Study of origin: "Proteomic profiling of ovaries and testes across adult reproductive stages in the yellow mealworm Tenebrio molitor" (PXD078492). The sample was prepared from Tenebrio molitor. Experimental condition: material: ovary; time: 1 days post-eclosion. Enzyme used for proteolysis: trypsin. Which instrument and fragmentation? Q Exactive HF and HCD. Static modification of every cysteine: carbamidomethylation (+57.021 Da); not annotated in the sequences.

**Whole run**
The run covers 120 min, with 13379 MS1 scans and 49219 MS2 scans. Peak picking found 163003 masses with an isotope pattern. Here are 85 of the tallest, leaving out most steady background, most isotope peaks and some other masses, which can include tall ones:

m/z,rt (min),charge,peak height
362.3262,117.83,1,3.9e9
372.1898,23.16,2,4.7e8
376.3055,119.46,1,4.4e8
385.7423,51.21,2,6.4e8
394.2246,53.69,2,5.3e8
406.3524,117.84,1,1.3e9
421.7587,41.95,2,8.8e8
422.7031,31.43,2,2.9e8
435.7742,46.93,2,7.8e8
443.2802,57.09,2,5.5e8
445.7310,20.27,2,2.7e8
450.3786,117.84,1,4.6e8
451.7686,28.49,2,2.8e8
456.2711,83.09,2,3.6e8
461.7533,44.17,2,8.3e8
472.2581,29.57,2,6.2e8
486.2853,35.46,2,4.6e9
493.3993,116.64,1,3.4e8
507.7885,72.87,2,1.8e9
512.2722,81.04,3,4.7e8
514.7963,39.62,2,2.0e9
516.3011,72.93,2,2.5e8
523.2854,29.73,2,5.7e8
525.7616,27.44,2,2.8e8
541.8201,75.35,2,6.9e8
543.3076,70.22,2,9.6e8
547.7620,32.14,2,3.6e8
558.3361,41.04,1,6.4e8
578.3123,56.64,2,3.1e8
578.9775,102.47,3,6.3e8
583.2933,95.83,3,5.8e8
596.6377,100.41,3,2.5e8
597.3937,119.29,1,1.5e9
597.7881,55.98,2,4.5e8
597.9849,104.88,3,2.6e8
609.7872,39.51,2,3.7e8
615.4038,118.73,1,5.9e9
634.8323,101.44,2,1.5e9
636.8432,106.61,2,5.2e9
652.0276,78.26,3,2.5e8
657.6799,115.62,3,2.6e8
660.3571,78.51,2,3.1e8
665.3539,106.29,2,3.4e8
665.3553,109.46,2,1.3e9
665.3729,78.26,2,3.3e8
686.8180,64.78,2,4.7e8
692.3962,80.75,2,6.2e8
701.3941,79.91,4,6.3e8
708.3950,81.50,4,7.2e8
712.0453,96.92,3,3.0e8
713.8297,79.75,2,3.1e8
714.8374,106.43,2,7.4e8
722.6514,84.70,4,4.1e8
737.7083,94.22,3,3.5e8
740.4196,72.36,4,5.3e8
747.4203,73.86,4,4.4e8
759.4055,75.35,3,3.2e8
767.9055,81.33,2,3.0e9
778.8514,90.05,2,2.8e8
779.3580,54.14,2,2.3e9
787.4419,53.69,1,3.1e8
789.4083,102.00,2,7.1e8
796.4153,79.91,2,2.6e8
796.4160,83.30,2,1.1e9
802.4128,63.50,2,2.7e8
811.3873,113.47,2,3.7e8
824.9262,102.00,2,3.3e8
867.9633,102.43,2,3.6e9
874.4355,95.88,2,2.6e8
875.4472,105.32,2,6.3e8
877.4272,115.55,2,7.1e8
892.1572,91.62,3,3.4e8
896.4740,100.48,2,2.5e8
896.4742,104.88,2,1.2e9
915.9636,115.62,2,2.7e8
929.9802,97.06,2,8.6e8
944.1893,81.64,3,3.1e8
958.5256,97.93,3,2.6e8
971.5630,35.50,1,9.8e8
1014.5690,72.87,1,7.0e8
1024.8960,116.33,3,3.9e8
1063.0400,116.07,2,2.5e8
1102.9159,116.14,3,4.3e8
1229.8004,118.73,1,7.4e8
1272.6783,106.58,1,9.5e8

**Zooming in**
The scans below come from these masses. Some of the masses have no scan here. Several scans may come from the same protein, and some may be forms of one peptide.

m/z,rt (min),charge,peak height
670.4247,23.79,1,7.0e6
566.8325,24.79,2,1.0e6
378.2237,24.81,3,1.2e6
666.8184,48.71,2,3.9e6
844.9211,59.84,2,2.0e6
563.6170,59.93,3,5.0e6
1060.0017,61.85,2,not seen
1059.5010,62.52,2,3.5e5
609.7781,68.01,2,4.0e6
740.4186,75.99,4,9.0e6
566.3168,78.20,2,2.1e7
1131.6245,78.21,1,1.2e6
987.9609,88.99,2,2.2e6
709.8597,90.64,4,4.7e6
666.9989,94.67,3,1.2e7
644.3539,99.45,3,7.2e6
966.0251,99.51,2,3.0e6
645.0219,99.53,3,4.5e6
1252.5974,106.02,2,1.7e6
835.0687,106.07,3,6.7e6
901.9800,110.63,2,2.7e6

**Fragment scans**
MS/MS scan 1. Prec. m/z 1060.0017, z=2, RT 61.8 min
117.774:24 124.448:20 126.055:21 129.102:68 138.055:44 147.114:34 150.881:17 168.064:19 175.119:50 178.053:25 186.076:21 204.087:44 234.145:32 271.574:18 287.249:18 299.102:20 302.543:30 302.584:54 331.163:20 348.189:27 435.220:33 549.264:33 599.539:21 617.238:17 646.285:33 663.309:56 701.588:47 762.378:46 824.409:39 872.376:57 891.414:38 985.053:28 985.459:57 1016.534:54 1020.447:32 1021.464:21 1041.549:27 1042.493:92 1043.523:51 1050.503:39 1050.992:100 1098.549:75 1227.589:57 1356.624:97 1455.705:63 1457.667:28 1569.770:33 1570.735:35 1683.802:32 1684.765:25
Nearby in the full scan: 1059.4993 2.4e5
Assignment: AAEAERDELLEEVNNSNSK isolated at M+1 (prob. 0.99)
Peak assignments: 1050.99 -> prec-NH3++; 1356.62 -> b12; 1098.55 -> b10; 129.10 -> y1-H2O; 1455.71 -> b13; 872.38 -> b8; 1227.59 -> b11; 985.46 -> b9; 663.31 -> y6; 762.38 -> y7; 1050.50 -> prec-H2O++; 891.41 -> y8; 147.11 -> y1; 435.22 -> y4; 549.26 -> y5; 1569.77 -> b14; 646.29 -> y6-NH3; 234.15 -> y2; 1020.45 -> y9; 1683.80 -> b15; 348.19 -> y3; 331.16 -> y3-NH3

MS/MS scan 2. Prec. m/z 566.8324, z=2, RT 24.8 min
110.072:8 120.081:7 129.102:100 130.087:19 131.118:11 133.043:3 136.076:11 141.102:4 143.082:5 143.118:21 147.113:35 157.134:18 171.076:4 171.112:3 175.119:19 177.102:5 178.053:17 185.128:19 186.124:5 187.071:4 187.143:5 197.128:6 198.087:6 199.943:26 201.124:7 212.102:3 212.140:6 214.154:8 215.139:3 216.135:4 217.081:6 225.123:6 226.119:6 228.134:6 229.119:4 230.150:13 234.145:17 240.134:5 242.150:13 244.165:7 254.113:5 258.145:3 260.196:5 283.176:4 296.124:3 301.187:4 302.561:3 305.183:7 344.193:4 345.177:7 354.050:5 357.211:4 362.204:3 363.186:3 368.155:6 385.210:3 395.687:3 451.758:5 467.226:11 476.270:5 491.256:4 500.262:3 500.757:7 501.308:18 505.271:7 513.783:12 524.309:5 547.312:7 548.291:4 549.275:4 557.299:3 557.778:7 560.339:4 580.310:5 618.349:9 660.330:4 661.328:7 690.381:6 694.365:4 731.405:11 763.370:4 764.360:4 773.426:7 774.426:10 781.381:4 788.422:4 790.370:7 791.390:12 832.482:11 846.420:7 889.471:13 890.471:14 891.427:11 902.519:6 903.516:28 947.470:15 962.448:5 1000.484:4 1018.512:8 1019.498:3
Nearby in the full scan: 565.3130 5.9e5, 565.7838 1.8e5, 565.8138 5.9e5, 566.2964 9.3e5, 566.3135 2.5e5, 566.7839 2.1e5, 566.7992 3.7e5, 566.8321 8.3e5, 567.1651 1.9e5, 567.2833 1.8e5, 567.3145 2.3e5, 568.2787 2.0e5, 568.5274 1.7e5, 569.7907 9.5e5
Assignment: TKATIAALESK (prob. 0.99)
Peak assignments: 129.10 -> y1-H2O; 147.11 -> y1; 903.52 -> y9; 130.09 -> y1-NH3; 234.15 -> y2; 230.15 -> b2; 832.48 -> y8; 618.35 -> y6; 345.18 -> y3-H2O; 547.31 -> y5; 212.14 -> b2-H2O; 476.27 -> y4; 216.14 -> y2-H2O; 301.19 -> b3; 357.21 -> y7-H2O++; 283.18 -> b3-H2O; 363.19 -> y3; 385.21 -> b4-NH3

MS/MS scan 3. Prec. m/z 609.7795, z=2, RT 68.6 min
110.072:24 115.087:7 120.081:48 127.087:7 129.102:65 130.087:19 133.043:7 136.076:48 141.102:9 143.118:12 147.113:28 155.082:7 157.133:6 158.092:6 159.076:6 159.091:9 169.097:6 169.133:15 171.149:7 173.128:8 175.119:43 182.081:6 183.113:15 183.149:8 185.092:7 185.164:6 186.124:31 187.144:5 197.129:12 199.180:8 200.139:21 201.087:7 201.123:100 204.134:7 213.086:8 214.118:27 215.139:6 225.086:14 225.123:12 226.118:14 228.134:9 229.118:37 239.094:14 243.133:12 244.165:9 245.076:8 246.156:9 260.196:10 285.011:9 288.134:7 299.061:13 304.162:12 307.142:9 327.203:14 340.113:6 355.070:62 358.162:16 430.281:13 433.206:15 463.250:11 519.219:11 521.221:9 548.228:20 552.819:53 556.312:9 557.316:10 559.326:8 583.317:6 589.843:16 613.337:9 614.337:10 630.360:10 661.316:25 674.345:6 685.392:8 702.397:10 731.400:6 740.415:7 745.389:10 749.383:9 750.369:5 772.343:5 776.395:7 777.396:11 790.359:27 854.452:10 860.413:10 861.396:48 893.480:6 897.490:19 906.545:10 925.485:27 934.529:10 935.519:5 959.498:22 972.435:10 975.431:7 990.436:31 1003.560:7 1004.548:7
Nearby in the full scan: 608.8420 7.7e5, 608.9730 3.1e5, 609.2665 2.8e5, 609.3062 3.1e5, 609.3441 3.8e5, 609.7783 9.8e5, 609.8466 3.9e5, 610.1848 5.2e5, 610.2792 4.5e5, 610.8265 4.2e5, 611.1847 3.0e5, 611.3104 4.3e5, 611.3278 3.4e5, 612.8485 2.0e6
Assignment: DLEAELDEER (prob. 0.99)
Peak assignments: 201.12 -> a2; 861.40 -> y7; 175.12 -> y1; 229.12 -> b2; 990.44 -> y8; 790.36 -> y6; 661.32 -> y5; 548.23 -> y4; 358.16 -> b3; 433.21 -> y3; 304.16 -> y2; 972.44 -> y8-H2O; 158.09 -> y1-NH3; 772.34 -> y6-H2O

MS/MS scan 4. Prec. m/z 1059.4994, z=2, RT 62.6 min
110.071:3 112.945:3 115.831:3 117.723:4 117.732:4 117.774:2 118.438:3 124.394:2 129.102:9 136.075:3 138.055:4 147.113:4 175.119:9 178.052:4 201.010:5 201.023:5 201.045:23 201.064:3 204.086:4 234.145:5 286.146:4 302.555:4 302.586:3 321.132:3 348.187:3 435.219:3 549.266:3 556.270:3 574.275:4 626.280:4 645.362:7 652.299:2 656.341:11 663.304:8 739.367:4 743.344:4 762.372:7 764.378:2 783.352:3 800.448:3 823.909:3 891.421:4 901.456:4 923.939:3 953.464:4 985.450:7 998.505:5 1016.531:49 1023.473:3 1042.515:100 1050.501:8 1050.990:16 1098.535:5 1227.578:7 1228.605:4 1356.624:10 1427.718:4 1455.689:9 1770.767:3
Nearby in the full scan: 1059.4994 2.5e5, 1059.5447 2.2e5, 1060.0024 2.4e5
Assignment: AAEAERDELLEEVNNSNSK (prob. 0.99)
Peak assignments: 1050.99 -> prec-NH3++; 1356.62 -> b12; 1455.69 -> b13; 129.10 -> y1-H2O; 663.30 -> y6; 1050.50 -> prec-H2O++; 985.45 -> b9; 1227.58 -> b11; 762.37 -> y7; 1098.54 -> b10; 234.15 -> y2; 743.34 -> b7; 1228.61 -> y11-H2O; 147.11 -> y1; 891.42 -> y8; 348.19 -> y3; 923.94 -> y16++; 435.22 -> y4; 549.27 -> y5; 823.91 -> y14++

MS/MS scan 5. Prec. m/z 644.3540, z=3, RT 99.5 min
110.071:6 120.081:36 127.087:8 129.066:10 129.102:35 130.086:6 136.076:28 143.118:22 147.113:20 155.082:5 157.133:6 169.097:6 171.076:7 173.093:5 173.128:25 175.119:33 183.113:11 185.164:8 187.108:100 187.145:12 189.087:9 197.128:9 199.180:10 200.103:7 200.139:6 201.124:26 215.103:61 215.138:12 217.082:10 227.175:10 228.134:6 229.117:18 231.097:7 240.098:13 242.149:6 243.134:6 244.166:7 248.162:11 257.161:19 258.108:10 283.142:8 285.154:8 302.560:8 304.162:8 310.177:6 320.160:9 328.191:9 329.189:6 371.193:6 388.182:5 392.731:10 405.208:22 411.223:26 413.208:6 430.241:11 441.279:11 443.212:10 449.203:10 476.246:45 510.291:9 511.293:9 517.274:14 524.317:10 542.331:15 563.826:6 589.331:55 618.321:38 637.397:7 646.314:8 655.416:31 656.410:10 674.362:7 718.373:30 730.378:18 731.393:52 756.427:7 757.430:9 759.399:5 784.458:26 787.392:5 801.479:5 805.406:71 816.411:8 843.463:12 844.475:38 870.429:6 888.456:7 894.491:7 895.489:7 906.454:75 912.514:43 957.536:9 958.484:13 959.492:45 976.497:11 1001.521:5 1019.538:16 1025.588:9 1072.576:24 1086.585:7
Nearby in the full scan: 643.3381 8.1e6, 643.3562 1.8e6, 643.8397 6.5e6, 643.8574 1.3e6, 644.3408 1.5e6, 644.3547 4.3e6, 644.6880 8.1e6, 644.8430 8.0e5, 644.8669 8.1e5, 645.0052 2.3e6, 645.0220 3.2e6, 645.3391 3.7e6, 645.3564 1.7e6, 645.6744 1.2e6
Assignment: KAQLTIEQLTSELATER (prob. 0.99)
Peak assignments: 906.45 -> y8; 805.41 -> y7; 589.33 -> y5; 476.25 -> y4; 912.51 -> b8; 175.12 -> y1; 655.42 -> b6; 718.37 -> y6; 784.46 -> b7; 405.21 -> y3; 1019.54 -> y9; 542.33 -> b5; 183.11 -> b2-NH3; 441.28 -> b4; 524.32 -> b5-H2O; 392.73 -> b7++; 304.16 -> y2; 895.49 -> b8-NH3; 637.40 -> b6-H2O; 371.19 -> internal IEQ; 200.14 -> b2; 563.83 -> b10++; 1001.52 -> y9-H2O; 787.39 -> y7-H2O; 388.18 -> y3-NH3
Likely co-fragmented peptide: DVIDLGYVYTK (2+, m/z 643.34): 147.11 -> y1; 215.10 -> b2; 248.16 -> y2; 411.22 -> y3; 443.21 -> b4; 510.29 -> y4; 730.38 -> y6; 843.46 -> y7; 958.48 -> y8

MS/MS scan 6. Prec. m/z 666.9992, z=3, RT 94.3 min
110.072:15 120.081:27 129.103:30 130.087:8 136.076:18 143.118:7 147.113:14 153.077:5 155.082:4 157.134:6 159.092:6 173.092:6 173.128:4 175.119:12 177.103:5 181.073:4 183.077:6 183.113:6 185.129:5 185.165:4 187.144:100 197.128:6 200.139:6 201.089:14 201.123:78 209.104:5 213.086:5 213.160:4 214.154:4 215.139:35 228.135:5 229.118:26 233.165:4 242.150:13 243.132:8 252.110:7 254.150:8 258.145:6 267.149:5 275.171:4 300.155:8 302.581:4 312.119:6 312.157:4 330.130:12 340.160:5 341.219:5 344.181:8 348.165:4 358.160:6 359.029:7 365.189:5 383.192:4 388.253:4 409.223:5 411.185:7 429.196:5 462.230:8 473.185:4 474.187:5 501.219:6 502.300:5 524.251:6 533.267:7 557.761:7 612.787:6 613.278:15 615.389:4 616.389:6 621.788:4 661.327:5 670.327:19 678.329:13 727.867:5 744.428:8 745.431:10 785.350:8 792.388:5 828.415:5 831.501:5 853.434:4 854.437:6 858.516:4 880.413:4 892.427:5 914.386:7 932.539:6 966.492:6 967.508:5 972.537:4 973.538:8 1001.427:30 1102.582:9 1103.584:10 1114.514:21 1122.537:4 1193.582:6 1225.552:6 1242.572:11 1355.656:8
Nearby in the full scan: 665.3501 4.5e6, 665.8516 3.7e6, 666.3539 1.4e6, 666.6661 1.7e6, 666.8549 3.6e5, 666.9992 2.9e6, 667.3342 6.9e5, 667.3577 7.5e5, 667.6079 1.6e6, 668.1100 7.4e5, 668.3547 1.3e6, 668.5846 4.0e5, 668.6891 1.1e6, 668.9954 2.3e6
Assignment: TLEAEVLQLSEDHASAER isolated at M+1 (prob. 0.99)
Peak assignments: 187.14 -> a2; 215.14 -> b2; 1001.43 -> y9; 1114.51 -> y10; 670.33 -> y6; 613.28 -> y11-NH3++; 110.07 -> imm. H; 678.33 -> y12++; 175.12 -> y1; 330.13 -> internal EAE; 1242.57 -> y11; 300.16 -> internal AEV; 462.23 -> y4; 344.18 -> b3; 1355.66 -> y12; 785.35 -> y7; 557.76 -> y10++; 533.27 -> y5; 1225.55 -> y11-NH3; 312.12 -> internal EAE-H2O; 612.79 -> y11-H2O++; 197.13 -> b2-H2O; 501.22 -> y9++; 892.43 -> y16++; 727.87 -> y13++; 429.20 -> internal EAEV; 792.39 -> y14++; 341.22 -> internal VLQ; 621.79 -> y11++

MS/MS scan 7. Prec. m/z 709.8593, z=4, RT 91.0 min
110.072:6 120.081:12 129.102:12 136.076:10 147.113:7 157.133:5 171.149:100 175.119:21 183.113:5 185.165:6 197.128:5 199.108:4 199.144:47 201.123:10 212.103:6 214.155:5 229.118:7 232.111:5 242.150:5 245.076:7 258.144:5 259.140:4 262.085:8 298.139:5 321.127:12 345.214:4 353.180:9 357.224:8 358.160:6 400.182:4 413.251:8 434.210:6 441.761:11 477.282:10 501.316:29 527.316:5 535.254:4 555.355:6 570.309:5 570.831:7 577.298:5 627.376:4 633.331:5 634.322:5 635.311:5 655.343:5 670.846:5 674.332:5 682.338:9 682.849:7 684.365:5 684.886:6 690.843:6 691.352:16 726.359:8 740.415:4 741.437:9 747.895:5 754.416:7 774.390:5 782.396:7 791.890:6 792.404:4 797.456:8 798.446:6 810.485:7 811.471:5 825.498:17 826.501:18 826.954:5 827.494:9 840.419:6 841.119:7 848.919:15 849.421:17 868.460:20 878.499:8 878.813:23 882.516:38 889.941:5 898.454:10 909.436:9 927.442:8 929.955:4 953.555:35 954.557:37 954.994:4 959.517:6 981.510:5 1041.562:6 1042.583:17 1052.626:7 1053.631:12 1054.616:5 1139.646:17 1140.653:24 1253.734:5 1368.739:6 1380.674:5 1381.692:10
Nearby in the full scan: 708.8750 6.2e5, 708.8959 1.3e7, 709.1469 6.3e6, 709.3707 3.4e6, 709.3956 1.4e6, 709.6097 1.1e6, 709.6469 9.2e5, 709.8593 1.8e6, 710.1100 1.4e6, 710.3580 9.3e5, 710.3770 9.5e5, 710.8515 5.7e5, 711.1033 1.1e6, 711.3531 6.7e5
Assignment: QLQAELDELVNNQGTADKNVHELEK isolated at M+1 (prob. 0.90)
Peak assignments: 868.46 -> y7; 849.42 -> y15++ 13C; 848.92 -> y15++; 129.10 -> y1-H2O; 898.45 -> y16++; 909.44 -> b8-H2O; 353.18 -> b3-NH3; 726.36 -> y13-NH3++; 927.44 -> b8; 147.11 -> y1; 754.42 -> y6; 840.42 -> y15-NH3++; 791.89 -> y14++; 110.07 -> imm. H; 655.34 -> y5; 242.15 -> b2; 214.16 -> a2; 889.94 -> y16-NH3++; 258.14 -> y2-H2O; 670.85 -> y12++; 633.33 -> y11-H2O++; 954.99 -> y17++

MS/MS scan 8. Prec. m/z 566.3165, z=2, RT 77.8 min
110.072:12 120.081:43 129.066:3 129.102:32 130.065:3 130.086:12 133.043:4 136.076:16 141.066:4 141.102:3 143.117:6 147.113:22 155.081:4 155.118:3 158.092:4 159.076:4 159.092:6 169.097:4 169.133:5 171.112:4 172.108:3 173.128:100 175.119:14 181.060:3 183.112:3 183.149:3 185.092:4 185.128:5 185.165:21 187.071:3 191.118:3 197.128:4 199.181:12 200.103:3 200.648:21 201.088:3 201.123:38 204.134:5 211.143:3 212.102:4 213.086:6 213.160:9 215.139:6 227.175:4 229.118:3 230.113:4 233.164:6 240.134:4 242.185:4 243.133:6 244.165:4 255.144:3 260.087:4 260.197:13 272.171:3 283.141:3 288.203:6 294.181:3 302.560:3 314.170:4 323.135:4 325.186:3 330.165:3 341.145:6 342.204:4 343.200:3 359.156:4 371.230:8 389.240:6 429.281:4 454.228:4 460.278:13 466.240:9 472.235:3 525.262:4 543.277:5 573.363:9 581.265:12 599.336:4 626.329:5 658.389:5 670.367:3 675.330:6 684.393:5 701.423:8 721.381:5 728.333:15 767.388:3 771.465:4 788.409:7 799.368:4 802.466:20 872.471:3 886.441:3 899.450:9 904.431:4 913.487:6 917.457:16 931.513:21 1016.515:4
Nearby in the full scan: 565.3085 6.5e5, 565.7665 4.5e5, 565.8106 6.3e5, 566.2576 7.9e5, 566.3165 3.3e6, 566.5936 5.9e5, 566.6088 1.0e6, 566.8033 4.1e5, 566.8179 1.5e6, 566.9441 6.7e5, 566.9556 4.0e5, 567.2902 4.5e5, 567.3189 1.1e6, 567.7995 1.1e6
Assignment: SLETQLAELK (prob. 0.99)
Peak assignments: 173.13 -> a2; 201.12 -> b2; 129.10 -> y1-H2O; 147.11 -> y1; 931.51 -> y8; 802.47 -> y7; 460.28 -> y4; 260.20 -> y2; 130.09 -> y1-NH3; 573.36 -> y5; 371.23 -> y3-H2O; 701.42 -> y6; 389.24 -> y3; 341.15 -> internal ETQ-H2O; 684.39 -> y6-NH3; 314.17 -> internal LAE; 342.20 -> y6-H2O++; 359.16 -> internal ETQ; 242.19 -> y2-H2O; 183.11 -> b2-H2O; 343.20 -> internal TQL; 330.17 -> b3; 325.19 -> internal TQL-H2O

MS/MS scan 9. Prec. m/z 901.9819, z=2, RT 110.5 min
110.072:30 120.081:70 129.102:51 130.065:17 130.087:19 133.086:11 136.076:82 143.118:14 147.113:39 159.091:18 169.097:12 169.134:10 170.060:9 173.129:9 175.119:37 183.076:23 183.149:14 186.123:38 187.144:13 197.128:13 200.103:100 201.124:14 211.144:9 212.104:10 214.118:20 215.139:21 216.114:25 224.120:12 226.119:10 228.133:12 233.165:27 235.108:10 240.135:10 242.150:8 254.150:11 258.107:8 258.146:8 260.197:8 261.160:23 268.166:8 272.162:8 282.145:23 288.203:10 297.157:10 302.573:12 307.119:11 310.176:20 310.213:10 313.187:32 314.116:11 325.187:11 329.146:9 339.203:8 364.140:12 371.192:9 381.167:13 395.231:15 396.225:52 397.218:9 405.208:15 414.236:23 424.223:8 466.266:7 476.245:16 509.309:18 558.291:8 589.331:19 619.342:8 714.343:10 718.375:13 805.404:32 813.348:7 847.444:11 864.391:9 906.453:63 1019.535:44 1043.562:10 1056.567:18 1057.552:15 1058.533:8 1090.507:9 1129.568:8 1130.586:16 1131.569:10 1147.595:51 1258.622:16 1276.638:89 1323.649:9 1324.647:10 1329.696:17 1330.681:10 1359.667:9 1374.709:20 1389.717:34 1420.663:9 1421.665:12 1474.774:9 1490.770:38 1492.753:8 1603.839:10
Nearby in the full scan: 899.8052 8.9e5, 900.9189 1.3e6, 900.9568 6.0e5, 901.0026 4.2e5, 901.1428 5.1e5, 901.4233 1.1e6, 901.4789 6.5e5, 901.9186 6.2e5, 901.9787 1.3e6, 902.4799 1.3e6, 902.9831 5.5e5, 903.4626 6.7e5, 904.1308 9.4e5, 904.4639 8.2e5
Compared with scan 5, this peptide measures about 128.09 Da lighter. The peaks in common include scan 5's y1, y3, y4, y5, y6, y7, y8 and y9. Moved by the same mass: scan 5's b4 to 313.19 (b3 here), b5 to 414.24 (b4 here).
Assignment: AQLTIEQLTSELATER (prob. 0.99)
Peak assignments: 200.10 -> b2; 1276.64 -> y11; 906.45 -> y8; 396.23 -> b4-H2O; 1147.60 -> y10; 1019.54 -> y9; 1490.77 -> y13; 175.12 -> y1; 1389.72 -> y12; 805.40 -> y7; 313.19 -> b3; 183.08 -> b2-NH3; 414.24 -> b4; 589.33 -> y5; 509.31 -> b5-H2O; 1258.62 -> y11-H2O; 476.25 -> y4; 405.21 -> y3; 718.38 -> y6; 371.19 -> internal IEQ

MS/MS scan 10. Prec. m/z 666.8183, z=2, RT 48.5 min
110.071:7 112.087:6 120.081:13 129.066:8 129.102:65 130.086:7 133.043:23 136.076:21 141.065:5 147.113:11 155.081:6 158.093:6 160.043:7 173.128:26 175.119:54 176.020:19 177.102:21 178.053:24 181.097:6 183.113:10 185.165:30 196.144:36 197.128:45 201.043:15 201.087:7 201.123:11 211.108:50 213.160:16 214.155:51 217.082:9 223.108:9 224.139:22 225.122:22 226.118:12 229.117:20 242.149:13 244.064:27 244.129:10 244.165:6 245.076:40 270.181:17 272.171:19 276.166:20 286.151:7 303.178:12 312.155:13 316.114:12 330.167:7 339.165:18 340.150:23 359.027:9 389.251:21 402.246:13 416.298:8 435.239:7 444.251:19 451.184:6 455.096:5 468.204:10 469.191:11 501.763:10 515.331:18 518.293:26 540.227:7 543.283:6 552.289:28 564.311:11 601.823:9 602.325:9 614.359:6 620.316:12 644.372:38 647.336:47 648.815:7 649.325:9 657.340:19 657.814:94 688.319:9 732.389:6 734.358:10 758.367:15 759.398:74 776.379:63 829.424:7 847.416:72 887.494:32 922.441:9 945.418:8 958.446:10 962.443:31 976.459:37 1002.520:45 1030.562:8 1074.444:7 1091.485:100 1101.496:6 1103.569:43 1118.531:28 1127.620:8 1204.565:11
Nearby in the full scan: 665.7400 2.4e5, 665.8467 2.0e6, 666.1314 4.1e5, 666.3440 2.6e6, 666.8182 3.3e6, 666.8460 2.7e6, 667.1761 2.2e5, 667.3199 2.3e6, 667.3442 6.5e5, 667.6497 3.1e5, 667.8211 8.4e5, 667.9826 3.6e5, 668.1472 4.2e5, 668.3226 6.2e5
Assignment: QLDEAEEEITR (prob. 0.99)
Peak assignments: 1091.49 -> y9; 657.81 -> prec-H2O++; 847.42 -> y7; 776.38 -> y6; 175.12 -> y1; 214.16 -> a2; 647.34 -> y5; 976.46 -> y8; 518.29 -> y4; 340.15 -> b3-NH3; 225.12 -> b2-NH3; 224.14 -> b2-H2O; 389.25 -> y3; 276.17 -> y2; 339.17 -> b3-H2O; 758.37 -> y6-H2O; 242.15 -> b2; 316.11 -> internal DEA; 1204.57 -> y10; 469.19 -> b4-NH3; 468.20 -> b4-H2O; 958.45 -> y8-H2O; 540.23 -> b5-NH3; 112.09 -> imm. R-NH3; 158.09 -> y1-NH3

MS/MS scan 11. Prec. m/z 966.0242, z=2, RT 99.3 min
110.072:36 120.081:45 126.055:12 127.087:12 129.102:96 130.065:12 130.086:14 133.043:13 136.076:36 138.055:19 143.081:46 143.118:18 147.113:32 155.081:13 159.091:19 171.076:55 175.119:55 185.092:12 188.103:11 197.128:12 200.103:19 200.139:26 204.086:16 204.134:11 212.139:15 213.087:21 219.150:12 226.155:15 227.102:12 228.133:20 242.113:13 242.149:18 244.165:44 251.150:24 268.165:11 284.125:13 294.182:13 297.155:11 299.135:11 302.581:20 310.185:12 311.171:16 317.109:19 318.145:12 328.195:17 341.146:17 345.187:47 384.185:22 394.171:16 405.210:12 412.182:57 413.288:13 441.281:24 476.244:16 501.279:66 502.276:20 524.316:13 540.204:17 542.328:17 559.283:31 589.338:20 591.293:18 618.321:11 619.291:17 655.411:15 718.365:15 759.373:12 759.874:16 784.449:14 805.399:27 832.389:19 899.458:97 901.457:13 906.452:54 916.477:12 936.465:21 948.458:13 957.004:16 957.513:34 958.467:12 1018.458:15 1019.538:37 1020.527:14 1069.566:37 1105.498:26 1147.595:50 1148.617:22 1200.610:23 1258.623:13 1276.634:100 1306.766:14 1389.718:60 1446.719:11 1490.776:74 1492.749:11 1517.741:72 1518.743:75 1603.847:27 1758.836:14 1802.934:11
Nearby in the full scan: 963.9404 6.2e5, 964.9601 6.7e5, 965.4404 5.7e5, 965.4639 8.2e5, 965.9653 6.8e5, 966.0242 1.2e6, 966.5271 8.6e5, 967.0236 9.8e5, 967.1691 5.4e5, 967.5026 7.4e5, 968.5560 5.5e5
Same neutral mass as scan 5, in a different charge state and at about the same time. The peaks in common include scan 5's y1, y3, y4, y5, y6, y7, y8 and y9.
Assignment: KAQLTIEQLTSELATER (prob. 0.99)
Peak assignments: 1276.63 -> y11; 1490.78 -> y13; 1389.72 -> y12; 175.12 -> y1; 906.45 -> y8; 1147.60 -> y10; 1019.54 -> y9; 957.51 -> prec-NH3++; 1603.85 -> y14; 805.40 -> y7; 200.14 -> b2; 441.28 -> b4; 589.34 -> y5; 328.20 -> b3; 542.33 -> b5; 957.00 -> prec-H2O++; 311.17 -> b3-NH3; 476.24 -> y4; 655.41 -> b6; 718.37 -> y6; 784.45 -> b7; 413.29 -> a4; 524.32 -> b5-H2O; 1258.62 -> y11-H2O; 310.19 -> b3-H2O; 405.21 -> y3; 1802.93 -> y16

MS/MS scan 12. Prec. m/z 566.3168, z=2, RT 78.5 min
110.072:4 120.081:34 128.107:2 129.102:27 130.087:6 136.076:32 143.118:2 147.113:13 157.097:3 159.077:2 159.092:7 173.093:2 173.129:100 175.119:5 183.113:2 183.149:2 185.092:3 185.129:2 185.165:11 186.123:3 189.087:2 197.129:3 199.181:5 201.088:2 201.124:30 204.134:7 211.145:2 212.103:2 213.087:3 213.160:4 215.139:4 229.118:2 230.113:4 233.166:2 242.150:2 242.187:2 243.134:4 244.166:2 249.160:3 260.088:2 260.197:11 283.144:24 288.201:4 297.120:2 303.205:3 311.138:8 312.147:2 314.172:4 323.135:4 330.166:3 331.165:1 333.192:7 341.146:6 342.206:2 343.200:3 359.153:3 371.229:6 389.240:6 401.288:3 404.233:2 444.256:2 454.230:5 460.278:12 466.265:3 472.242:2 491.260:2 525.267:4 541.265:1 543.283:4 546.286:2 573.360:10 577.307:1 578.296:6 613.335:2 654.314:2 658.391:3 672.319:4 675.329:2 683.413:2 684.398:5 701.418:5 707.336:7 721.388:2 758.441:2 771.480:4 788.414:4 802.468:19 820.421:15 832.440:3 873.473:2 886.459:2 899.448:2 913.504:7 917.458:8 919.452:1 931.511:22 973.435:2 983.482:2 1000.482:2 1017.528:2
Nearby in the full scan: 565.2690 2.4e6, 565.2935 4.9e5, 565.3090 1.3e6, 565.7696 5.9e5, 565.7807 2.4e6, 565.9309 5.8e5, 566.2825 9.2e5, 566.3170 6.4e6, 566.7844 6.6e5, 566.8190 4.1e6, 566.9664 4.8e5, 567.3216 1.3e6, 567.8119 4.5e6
The same precursor as scan 8. The peaks in common include that scan's y1, y2, y3, y4, y5, y6, y7 and y8.
Assignment: SLETQLAELK (prob. 0.99)
Peak assignments: 173.13 -> a2; 201.12 -> b2; 129.10 -> y1-H2O; 931.51 -> y8; 802.47 -> y7; 147.11 -> y1; 460.28 -> y4; 260.20 -> y2; 573.36 -> y5; 913.50 -> y8-H2O; 371.23 -> y3-H2O; 389.24 -> y3; 130.09 -> y1-NH3; 701.42 -> y6; 684.40 -> y6-NH3; 230.11 -> internal TQ; 243.13 -> internal LE; 215.14 -> internal LE-CO; 314.17 -> internal LAE; 330.17 -> b3; 343.20 -> internal TQL; 472.24 -> internal LETQ; 201.09 -> internal AE; 683.41 -> y6-H2O; 342.21 -> y6-H2O++; 242.19 -> y2-H2O; 183.11 -> b2-H2O; 173.09 -> internal AE-CO; 185.13 -> internal LA; 212.10 -> internal TQ-H2O; 242.15 -> internal QL; 541.27 -> b5-H2O

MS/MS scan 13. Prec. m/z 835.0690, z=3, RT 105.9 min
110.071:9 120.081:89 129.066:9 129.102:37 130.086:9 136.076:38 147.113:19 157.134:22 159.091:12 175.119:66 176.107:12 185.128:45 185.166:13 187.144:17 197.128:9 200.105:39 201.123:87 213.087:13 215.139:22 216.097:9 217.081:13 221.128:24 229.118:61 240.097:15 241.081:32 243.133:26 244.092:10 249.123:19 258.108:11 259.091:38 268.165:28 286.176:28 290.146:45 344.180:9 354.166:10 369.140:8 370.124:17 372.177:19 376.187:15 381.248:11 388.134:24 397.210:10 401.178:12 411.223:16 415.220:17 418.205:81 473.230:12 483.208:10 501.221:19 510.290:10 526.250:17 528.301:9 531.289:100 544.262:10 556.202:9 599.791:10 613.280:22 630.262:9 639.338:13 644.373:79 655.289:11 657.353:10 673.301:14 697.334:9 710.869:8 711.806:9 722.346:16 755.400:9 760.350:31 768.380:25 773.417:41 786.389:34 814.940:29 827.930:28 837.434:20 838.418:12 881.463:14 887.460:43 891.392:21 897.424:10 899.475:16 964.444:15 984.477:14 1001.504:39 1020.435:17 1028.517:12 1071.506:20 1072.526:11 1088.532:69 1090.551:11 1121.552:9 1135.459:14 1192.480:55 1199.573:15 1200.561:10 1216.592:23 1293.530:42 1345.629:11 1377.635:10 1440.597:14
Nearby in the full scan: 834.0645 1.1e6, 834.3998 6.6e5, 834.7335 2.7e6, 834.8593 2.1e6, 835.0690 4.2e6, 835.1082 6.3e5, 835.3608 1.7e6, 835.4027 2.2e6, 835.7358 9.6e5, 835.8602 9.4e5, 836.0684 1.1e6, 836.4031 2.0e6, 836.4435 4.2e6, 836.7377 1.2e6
Assignment: IATLEEEIEEEQSNNELLQDR isolated at M+1 (prob. 0.99)
Peak assignments: 531.29 -> y4; 418.21 -> y3; 644.37 -> y5; 1088.53 -> y9; 175.12 -> y1; 290.15 -> y2; 185.13 -> b2; 887.46 -> y7; 773.42 -> y6; 1001.50 -> y8; 259.09 -> internal EE; 786.39 -> b7; 241.08 -> internal EE-H2O; 268.17 -> b3-H2O; 286.18 -> b3; 243.13 -> internal LE; 768.38 -> b7-H2O; 388.13 -> internal EEE; 1216.59 -> y10; 215.14 -> internal TL; 157.13 -> a2; 1071.51 -> y9-NH3; 372.18 -> internal LEE; 501.22 -> internal LEEE; 187.14 -> internal TL-CO; 415.22 -> internal ATLE; 370.12 -> internal EEE-H2O; 899.48 -> b8; 1199.57 -> y10-NH3; 240.10 -> internal EQ-H2O; 881.46 -> b8-H2O; 984.48 -> y8-NH3; 639.34 -> b6-H2O; 401.18 -> y3-NH3; 1028.52 -> b9; 381.25 -> b4-H2O; 1345.63 -> y11; 258.11 -> internal EQ; 354.17 -> internal LEE-H2O; 510.29 -> b5-H2O; 244.09 -> internal NE; 599.79 -> y10-H2O++; 197.13 -> internal TL-H2O; 755.40 -> y6-H2O; 216.10 -> internal QS; 528.30 -> b5; 344.18 -> internal TLE

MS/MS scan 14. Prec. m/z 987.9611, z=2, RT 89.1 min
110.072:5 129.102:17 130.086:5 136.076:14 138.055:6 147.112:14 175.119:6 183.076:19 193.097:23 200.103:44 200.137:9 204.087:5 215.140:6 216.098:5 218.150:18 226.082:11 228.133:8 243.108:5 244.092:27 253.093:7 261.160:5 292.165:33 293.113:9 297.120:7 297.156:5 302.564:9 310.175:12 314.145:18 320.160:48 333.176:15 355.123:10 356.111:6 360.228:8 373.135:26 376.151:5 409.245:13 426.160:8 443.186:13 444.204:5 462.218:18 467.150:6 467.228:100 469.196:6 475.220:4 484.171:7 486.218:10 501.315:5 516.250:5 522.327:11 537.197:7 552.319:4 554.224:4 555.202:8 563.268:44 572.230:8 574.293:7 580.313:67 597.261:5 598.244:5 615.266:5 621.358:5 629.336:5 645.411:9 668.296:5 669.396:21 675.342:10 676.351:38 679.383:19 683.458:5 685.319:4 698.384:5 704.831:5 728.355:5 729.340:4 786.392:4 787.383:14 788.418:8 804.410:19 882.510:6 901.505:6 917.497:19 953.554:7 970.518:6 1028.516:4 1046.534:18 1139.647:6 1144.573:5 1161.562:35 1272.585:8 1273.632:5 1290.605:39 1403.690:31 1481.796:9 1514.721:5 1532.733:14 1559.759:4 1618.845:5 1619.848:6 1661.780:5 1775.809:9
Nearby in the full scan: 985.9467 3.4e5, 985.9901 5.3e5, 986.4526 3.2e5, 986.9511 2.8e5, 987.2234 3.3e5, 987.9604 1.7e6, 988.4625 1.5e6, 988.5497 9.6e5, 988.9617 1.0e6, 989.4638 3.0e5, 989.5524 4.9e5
Assignment: AQNEELEDELQLTEDAK (prob. 0.99)
Peak assignments: 200.10 -> b2; 563.27 -> y5; 1290.61 -> y11; 676.35 -> y6; 1161.56 -> y10; 1403.69 -> y12; 244.09 -> internal NE; 373.14 -> internal NEE; 804.41 -> y7; 917.50 -> y8; 183.08 -> b2-NH3; 462.22 -> y4; 218.15 -> y2; 1046.53 -> y9; 314.15 -> b3; 129.10 -> y1-H2O; 333.18 -> y3; 787.38 -> y7-NH3; 1532.73 -> y13; 147.11 -> y1; 443.19 -> b4; 226.08 -> internal NE-H2O; 486.22 -> internal NEEL; 355.12 -> internal NEE-H2O; 200.14 -> y2-H2O; 1775.81 -> y15; 555.20 -> b5-NH3; 572.23 -> b5; 1272.59 -> y11-H2O; 426.16 -> b4-NH3; 297.12 -> b3-NH3; 215.14 -> internal LT; 444.20 -> y4-H2O; 130.09 -> y1-NH3; 1514.72 -> y13-H2O; 216.10 -> internal NE-CO; 1661.78 -> y14; 243.11 -> internal QN; 554.22 -> b5-H2O; 685.32 -> b6; 1028.52 -> y9-H2O; 786.39 -> y7-H2O

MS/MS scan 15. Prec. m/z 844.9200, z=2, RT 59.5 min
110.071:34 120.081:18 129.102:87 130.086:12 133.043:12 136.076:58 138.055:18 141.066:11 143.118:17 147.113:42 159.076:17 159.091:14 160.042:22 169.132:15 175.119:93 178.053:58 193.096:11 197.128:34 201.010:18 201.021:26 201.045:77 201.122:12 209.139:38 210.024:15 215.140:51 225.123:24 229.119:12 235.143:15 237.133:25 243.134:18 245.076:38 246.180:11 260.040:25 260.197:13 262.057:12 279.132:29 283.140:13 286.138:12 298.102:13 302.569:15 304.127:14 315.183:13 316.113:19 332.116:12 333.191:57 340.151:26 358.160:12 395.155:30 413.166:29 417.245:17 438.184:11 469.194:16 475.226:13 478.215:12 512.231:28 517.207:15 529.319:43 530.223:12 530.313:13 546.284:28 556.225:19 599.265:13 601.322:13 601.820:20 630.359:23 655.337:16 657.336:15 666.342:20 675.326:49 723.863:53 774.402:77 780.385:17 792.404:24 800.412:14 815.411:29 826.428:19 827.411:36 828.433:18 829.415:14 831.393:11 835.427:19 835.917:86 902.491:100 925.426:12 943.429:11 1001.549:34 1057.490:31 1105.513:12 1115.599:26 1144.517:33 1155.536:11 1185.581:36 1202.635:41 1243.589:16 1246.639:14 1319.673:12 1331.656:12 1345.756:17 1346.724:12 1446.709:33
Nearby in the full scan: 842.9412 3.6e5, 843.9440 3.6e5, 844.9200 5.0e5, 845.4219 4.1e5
Assignment: ELDESNVKVEELER (prob. 0.99)
Peak assignments: 902.49 -> y7; 175.12 -> y1; 835.92 -> prec-H2O++; 774.40 -> y6; 723.86 -> y12++; 215.14 -> a2; 675.33 -> y5; 1202.64 -> y10; 1001.55 -> y8; 1446.71 -> y12; 546.28 -> y4; 1115.60 -> y9; 340.15 -> b3-H2O; 225.12 -> b2-H2O; 601.82 -> y10++; 666.34 -> y11++; 556.23 -> b5-H2O; 243.13 -> b2; 780.39 -> y13++; 417.25 -> y3; 469.19 -> b4-H2O; 657.34 -> y11-H2O++; 1331.66 -> y11; 358.16 -> b3

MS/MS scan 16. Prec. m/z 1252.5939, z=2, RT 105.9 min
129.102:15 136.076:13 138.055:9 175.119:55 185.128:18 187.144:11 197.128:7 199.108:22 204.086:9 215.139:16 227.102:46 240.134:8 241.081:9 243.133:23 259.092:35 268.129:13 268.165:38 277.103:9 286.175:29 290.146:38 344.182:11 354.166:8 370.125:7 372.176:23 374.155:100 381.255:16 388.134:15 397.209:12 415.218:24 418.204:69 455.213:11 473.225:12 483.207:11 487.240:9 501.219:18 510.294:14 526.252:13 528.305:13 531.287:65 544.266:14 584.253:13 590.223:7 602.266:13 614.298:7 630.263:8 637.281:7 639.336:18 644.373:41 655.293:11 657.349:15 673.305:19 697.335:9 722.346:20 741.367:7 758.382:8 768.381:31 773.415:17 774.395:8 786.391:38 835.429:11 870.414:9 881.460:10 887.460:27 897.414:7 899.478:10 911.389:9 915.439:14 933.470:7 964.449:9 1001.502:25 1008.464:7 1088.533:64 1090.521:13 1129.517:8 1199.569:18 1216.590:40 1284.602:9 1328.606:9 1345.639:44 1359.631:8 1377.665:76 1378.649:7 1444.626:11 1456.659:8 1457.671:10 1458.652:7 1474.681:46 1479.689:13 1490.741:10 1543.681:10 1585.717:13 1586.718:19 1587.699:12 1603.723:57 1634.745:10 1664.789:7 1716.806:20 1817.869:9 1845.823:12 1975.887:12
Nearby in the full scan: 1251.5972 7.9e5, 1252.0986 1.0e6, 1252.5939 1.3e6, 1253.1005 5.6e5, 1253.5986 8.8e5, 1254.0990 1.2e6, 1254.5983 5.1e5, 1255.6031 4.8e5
Assignment: IATLEEEIEEEQSNNELLQDR isolated at M+2 (prob. 0.98)
Peak assignments: 418.20 -> y3; 531.29 -> y4; 1088.53 -> y9; 1603.72 -> y13; 175.12 -> y1; 1474.68 -> y12; 1345.64 -> y11; 644.37 -> y5; 1216.59 -> y10; 786.39 -> b7; 268.17 -> b3-H2O; 290.15 -> y2; 259.09 -> internal EE; 768.38 -> b7-H2O; 286.18 -> b3; 887.46 -> y7; 1001.50 -> y8; 415.22 -> internal ATLE; 243.13 -> internal LE; 372.18 -> internal LEE; 1716.81 -> y14; 1586.72 -> y13-H2O 13C; 1199.57 -> y10-NH3; 639.34 -> b6-H2O; 501.22 -> internal LEEE; 185.13 -> b2; 773.42 -> y6; 215.14 -> internal TL; 657.35 -> b6; 388.13 -> internal EEE; 510.29 -> b5-H2O; 528.31 -> b5; 1585.72 -> y13-H2O; 473.23 -> internal TLEE; 344.18 -> internal TLE; 187.14 -> internal TL-CO; 1457.67 -> y12-H2O 13C; 881.46 -> b8-H2O; 899.48 -> b8; 1328.61 -> y11-NH3; 241.08 -> internal EE-H2O; 1456.66 -> y12-H2O; 354.17 -> internal LEE-H2O; 197.13 -> internal TL-H2O; 370.13 -> internal EEE-H2O

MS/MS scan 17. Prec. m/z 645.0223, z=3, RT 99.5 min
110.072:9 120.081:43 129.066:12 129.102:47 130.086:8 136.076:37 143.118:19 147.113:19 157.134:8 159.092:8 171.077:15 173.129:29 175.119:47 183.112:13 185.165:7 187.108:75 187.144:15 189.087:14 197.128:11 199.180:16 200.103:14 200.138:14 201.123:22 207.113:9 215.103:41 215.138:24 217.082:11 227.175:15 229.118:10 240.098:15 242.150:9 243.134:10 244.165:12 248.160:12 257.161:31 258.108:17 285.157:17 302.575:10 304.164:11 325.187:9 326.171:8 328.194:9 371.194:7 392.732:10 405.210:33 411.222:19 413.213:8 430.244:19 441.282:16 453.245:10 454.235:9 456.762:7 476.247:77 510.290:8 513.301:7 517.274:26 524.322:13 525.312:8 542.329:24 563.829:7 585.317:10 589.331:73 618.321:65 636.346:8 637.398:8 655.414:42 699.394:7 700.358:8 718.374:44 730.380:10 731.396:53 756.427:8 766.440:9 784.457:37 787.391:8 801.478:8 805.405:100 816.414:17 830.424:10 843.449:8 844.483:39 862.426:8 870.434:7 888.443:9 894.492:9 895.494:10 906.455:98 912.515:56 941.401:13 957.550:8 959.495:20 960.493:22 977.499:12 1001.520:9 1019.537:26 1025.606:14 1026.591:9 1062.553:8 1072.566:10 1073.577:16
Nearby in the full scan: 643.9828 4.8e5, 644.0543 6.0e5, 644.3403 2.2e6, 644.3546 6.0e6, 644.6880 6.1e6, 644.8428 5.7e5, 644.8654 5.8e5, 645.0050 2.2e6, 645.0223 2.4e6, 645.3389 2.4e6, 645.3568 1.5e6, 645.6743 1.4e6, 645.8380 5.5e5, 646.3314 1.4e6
Assignment: KAQLTIEQLTSELATER isolated at M+2 (prob. 0.99)
Peak assignments: 805.41 -> y7; 906.46 -> y8; 476.25 -> y4; 589.33 -> y5; 912.52 -> b8; 175.12 -> y1; 718.37 -> y6; 655.41 -> b6; 784.46 -> b7; 405.21 -> y3; 1019.54 -> y9; 542.33 -> b5; 215.14 -> internal LT; 258.11 -> internal EQ; 441.28 -> b4; 171.08 -> internal TS-H2O; 240.10 -> internal EQ-H2O; 187.14 -> internal LT-CO; 200.10 -> internal AQ; 200.14 -> b2; 189.09 -> internal TS; 1025.61 -> b9; 183.11 -> b2-NH3; 524.32 -> b5-H2O; 197.13 -> internal LT-H2O; 304.16 -> y2; 217.08 -> internal SE; 895.49 -> b8-NH3; 392.73 -> b7++; 243.13 -> internal IE; 1001.52 -> y9-H2O; 242.15 -> internal QL; 888.44 -> y8-H2O; 766.44 -> b7-H2O; 328.19 -> b3; 637.40 -> b6-H2O; 787.39 -> y7-H2O; 700.36 -> y6-H2O; 371.19 -> internal IEQ; 456.76 -> b8++; 513.30 -> b9++; 563.83 -> b10++

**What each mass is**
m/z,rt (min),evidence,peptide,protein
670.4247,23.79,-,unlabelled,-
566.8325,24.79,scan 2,TKATIAALESK,"Myosin heavy chain, non-muscle (A0A8J6LDN7)"
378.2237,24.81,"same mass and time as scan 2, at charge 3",TKATIAALESK,"Myosin heavy chain, non-muscle (A0A8J6LDN7)"
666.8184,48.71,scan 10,QLDEAEEEITR,"Myosin heavy chain, non-muscle (A0A8J6LDN7)"
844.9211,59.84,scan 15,ELDESNVKVEELER,"Myosin heavy chain, non-muscle (A0A8J6LDN7)"
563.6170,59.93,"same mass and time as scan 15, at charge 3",ELDESNVKVEELER,"Myosin heavy chain, non-muscle (A0A8J6LDN7)"
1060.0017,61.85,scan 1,AAEAERDELLEEVNNSNSK isolated at M+1,"Myosin heavy chain, non-muscle (A0A8J6LDN7)"
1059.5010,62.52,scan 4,AAEAERDELLEEVNNSNSK,"Myosin heavy chain, non-muscle (A0A8J6LDN7)"
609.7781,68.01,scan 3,DLEAELDEER,"Myosin heavy chain, non-muscle (A0A8J6LDN7)"
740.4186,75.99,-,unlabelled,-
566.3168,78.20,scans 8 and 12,SLETQLAELK,"Myosin heavy chain, non-muscle (A0A8J6LDN7)"
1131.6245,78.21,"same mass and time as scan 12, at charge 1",SLETQLAELK,"Myosin heavy chain, non-muscle (A0A8J6LDN7)"
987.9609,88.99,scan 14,AQNEELEDELQLTEDAK,"Myosin heavy chain, non-muscle (A0A8J6LDN7)"
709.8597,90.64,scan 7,QLQAELDELVNNQGTADKNVHELEK isolated at M+1,"Myosin heavy chain, non-muscle (A0A8J6LDN7)"
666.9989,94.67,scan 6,TLEAEVLQLSEDHASAER isolated at M+1,"Myosin heavy chain, non-muscle (A0A8J6LDN7)"
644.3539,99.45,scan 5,KAQLTIEQLTSELATER,"Myosin heavy chain, non-muscle (A0A8J6LDN7)"
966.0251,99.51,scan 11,KAQLTIEQLTSELATER,"Myosin heavy chain, non-muscle (A0A8J6LDN7)"
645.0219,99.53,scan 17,KAQLTIEQLTSELATER isolated at M+2,"Myosin heavy chain, non-muscle (A0A8J6LDN7)"
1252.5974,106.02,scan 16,IATLEEEIEEEQSNNELLQDR isolated at M+2,"Myosin heavy chain, non-muscle (A0A8J6LDN7)"
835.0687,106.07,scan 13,IATLEEEIEEEQSNNELLQDR isolated at M+1,"Myosin heavy chain, non-muscle (A0A8J6LDN7)"
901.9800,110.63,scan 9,AQLTIEQLTSELATER,"Myosin heavy chain, non-muscle (A0A8J6LDN7)"

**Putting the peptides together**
- Scans 1, 2, 3, 4, 5, 6, 7, 8, 9, 10, 11, 12, 13, 14, 15, 16 and 17: 12 peptides of Myosin heavy chain, non-muscle (GEV33_013563, A0A8J6LDN7). These scans cover residues 1948-1961, 1965-1989, 1993-2019, 2057-2066, 2141-2158, 2162-2180, 2195-2215, 2218-2234, 2269-2279 and 2342-2352 of its 2431 residues.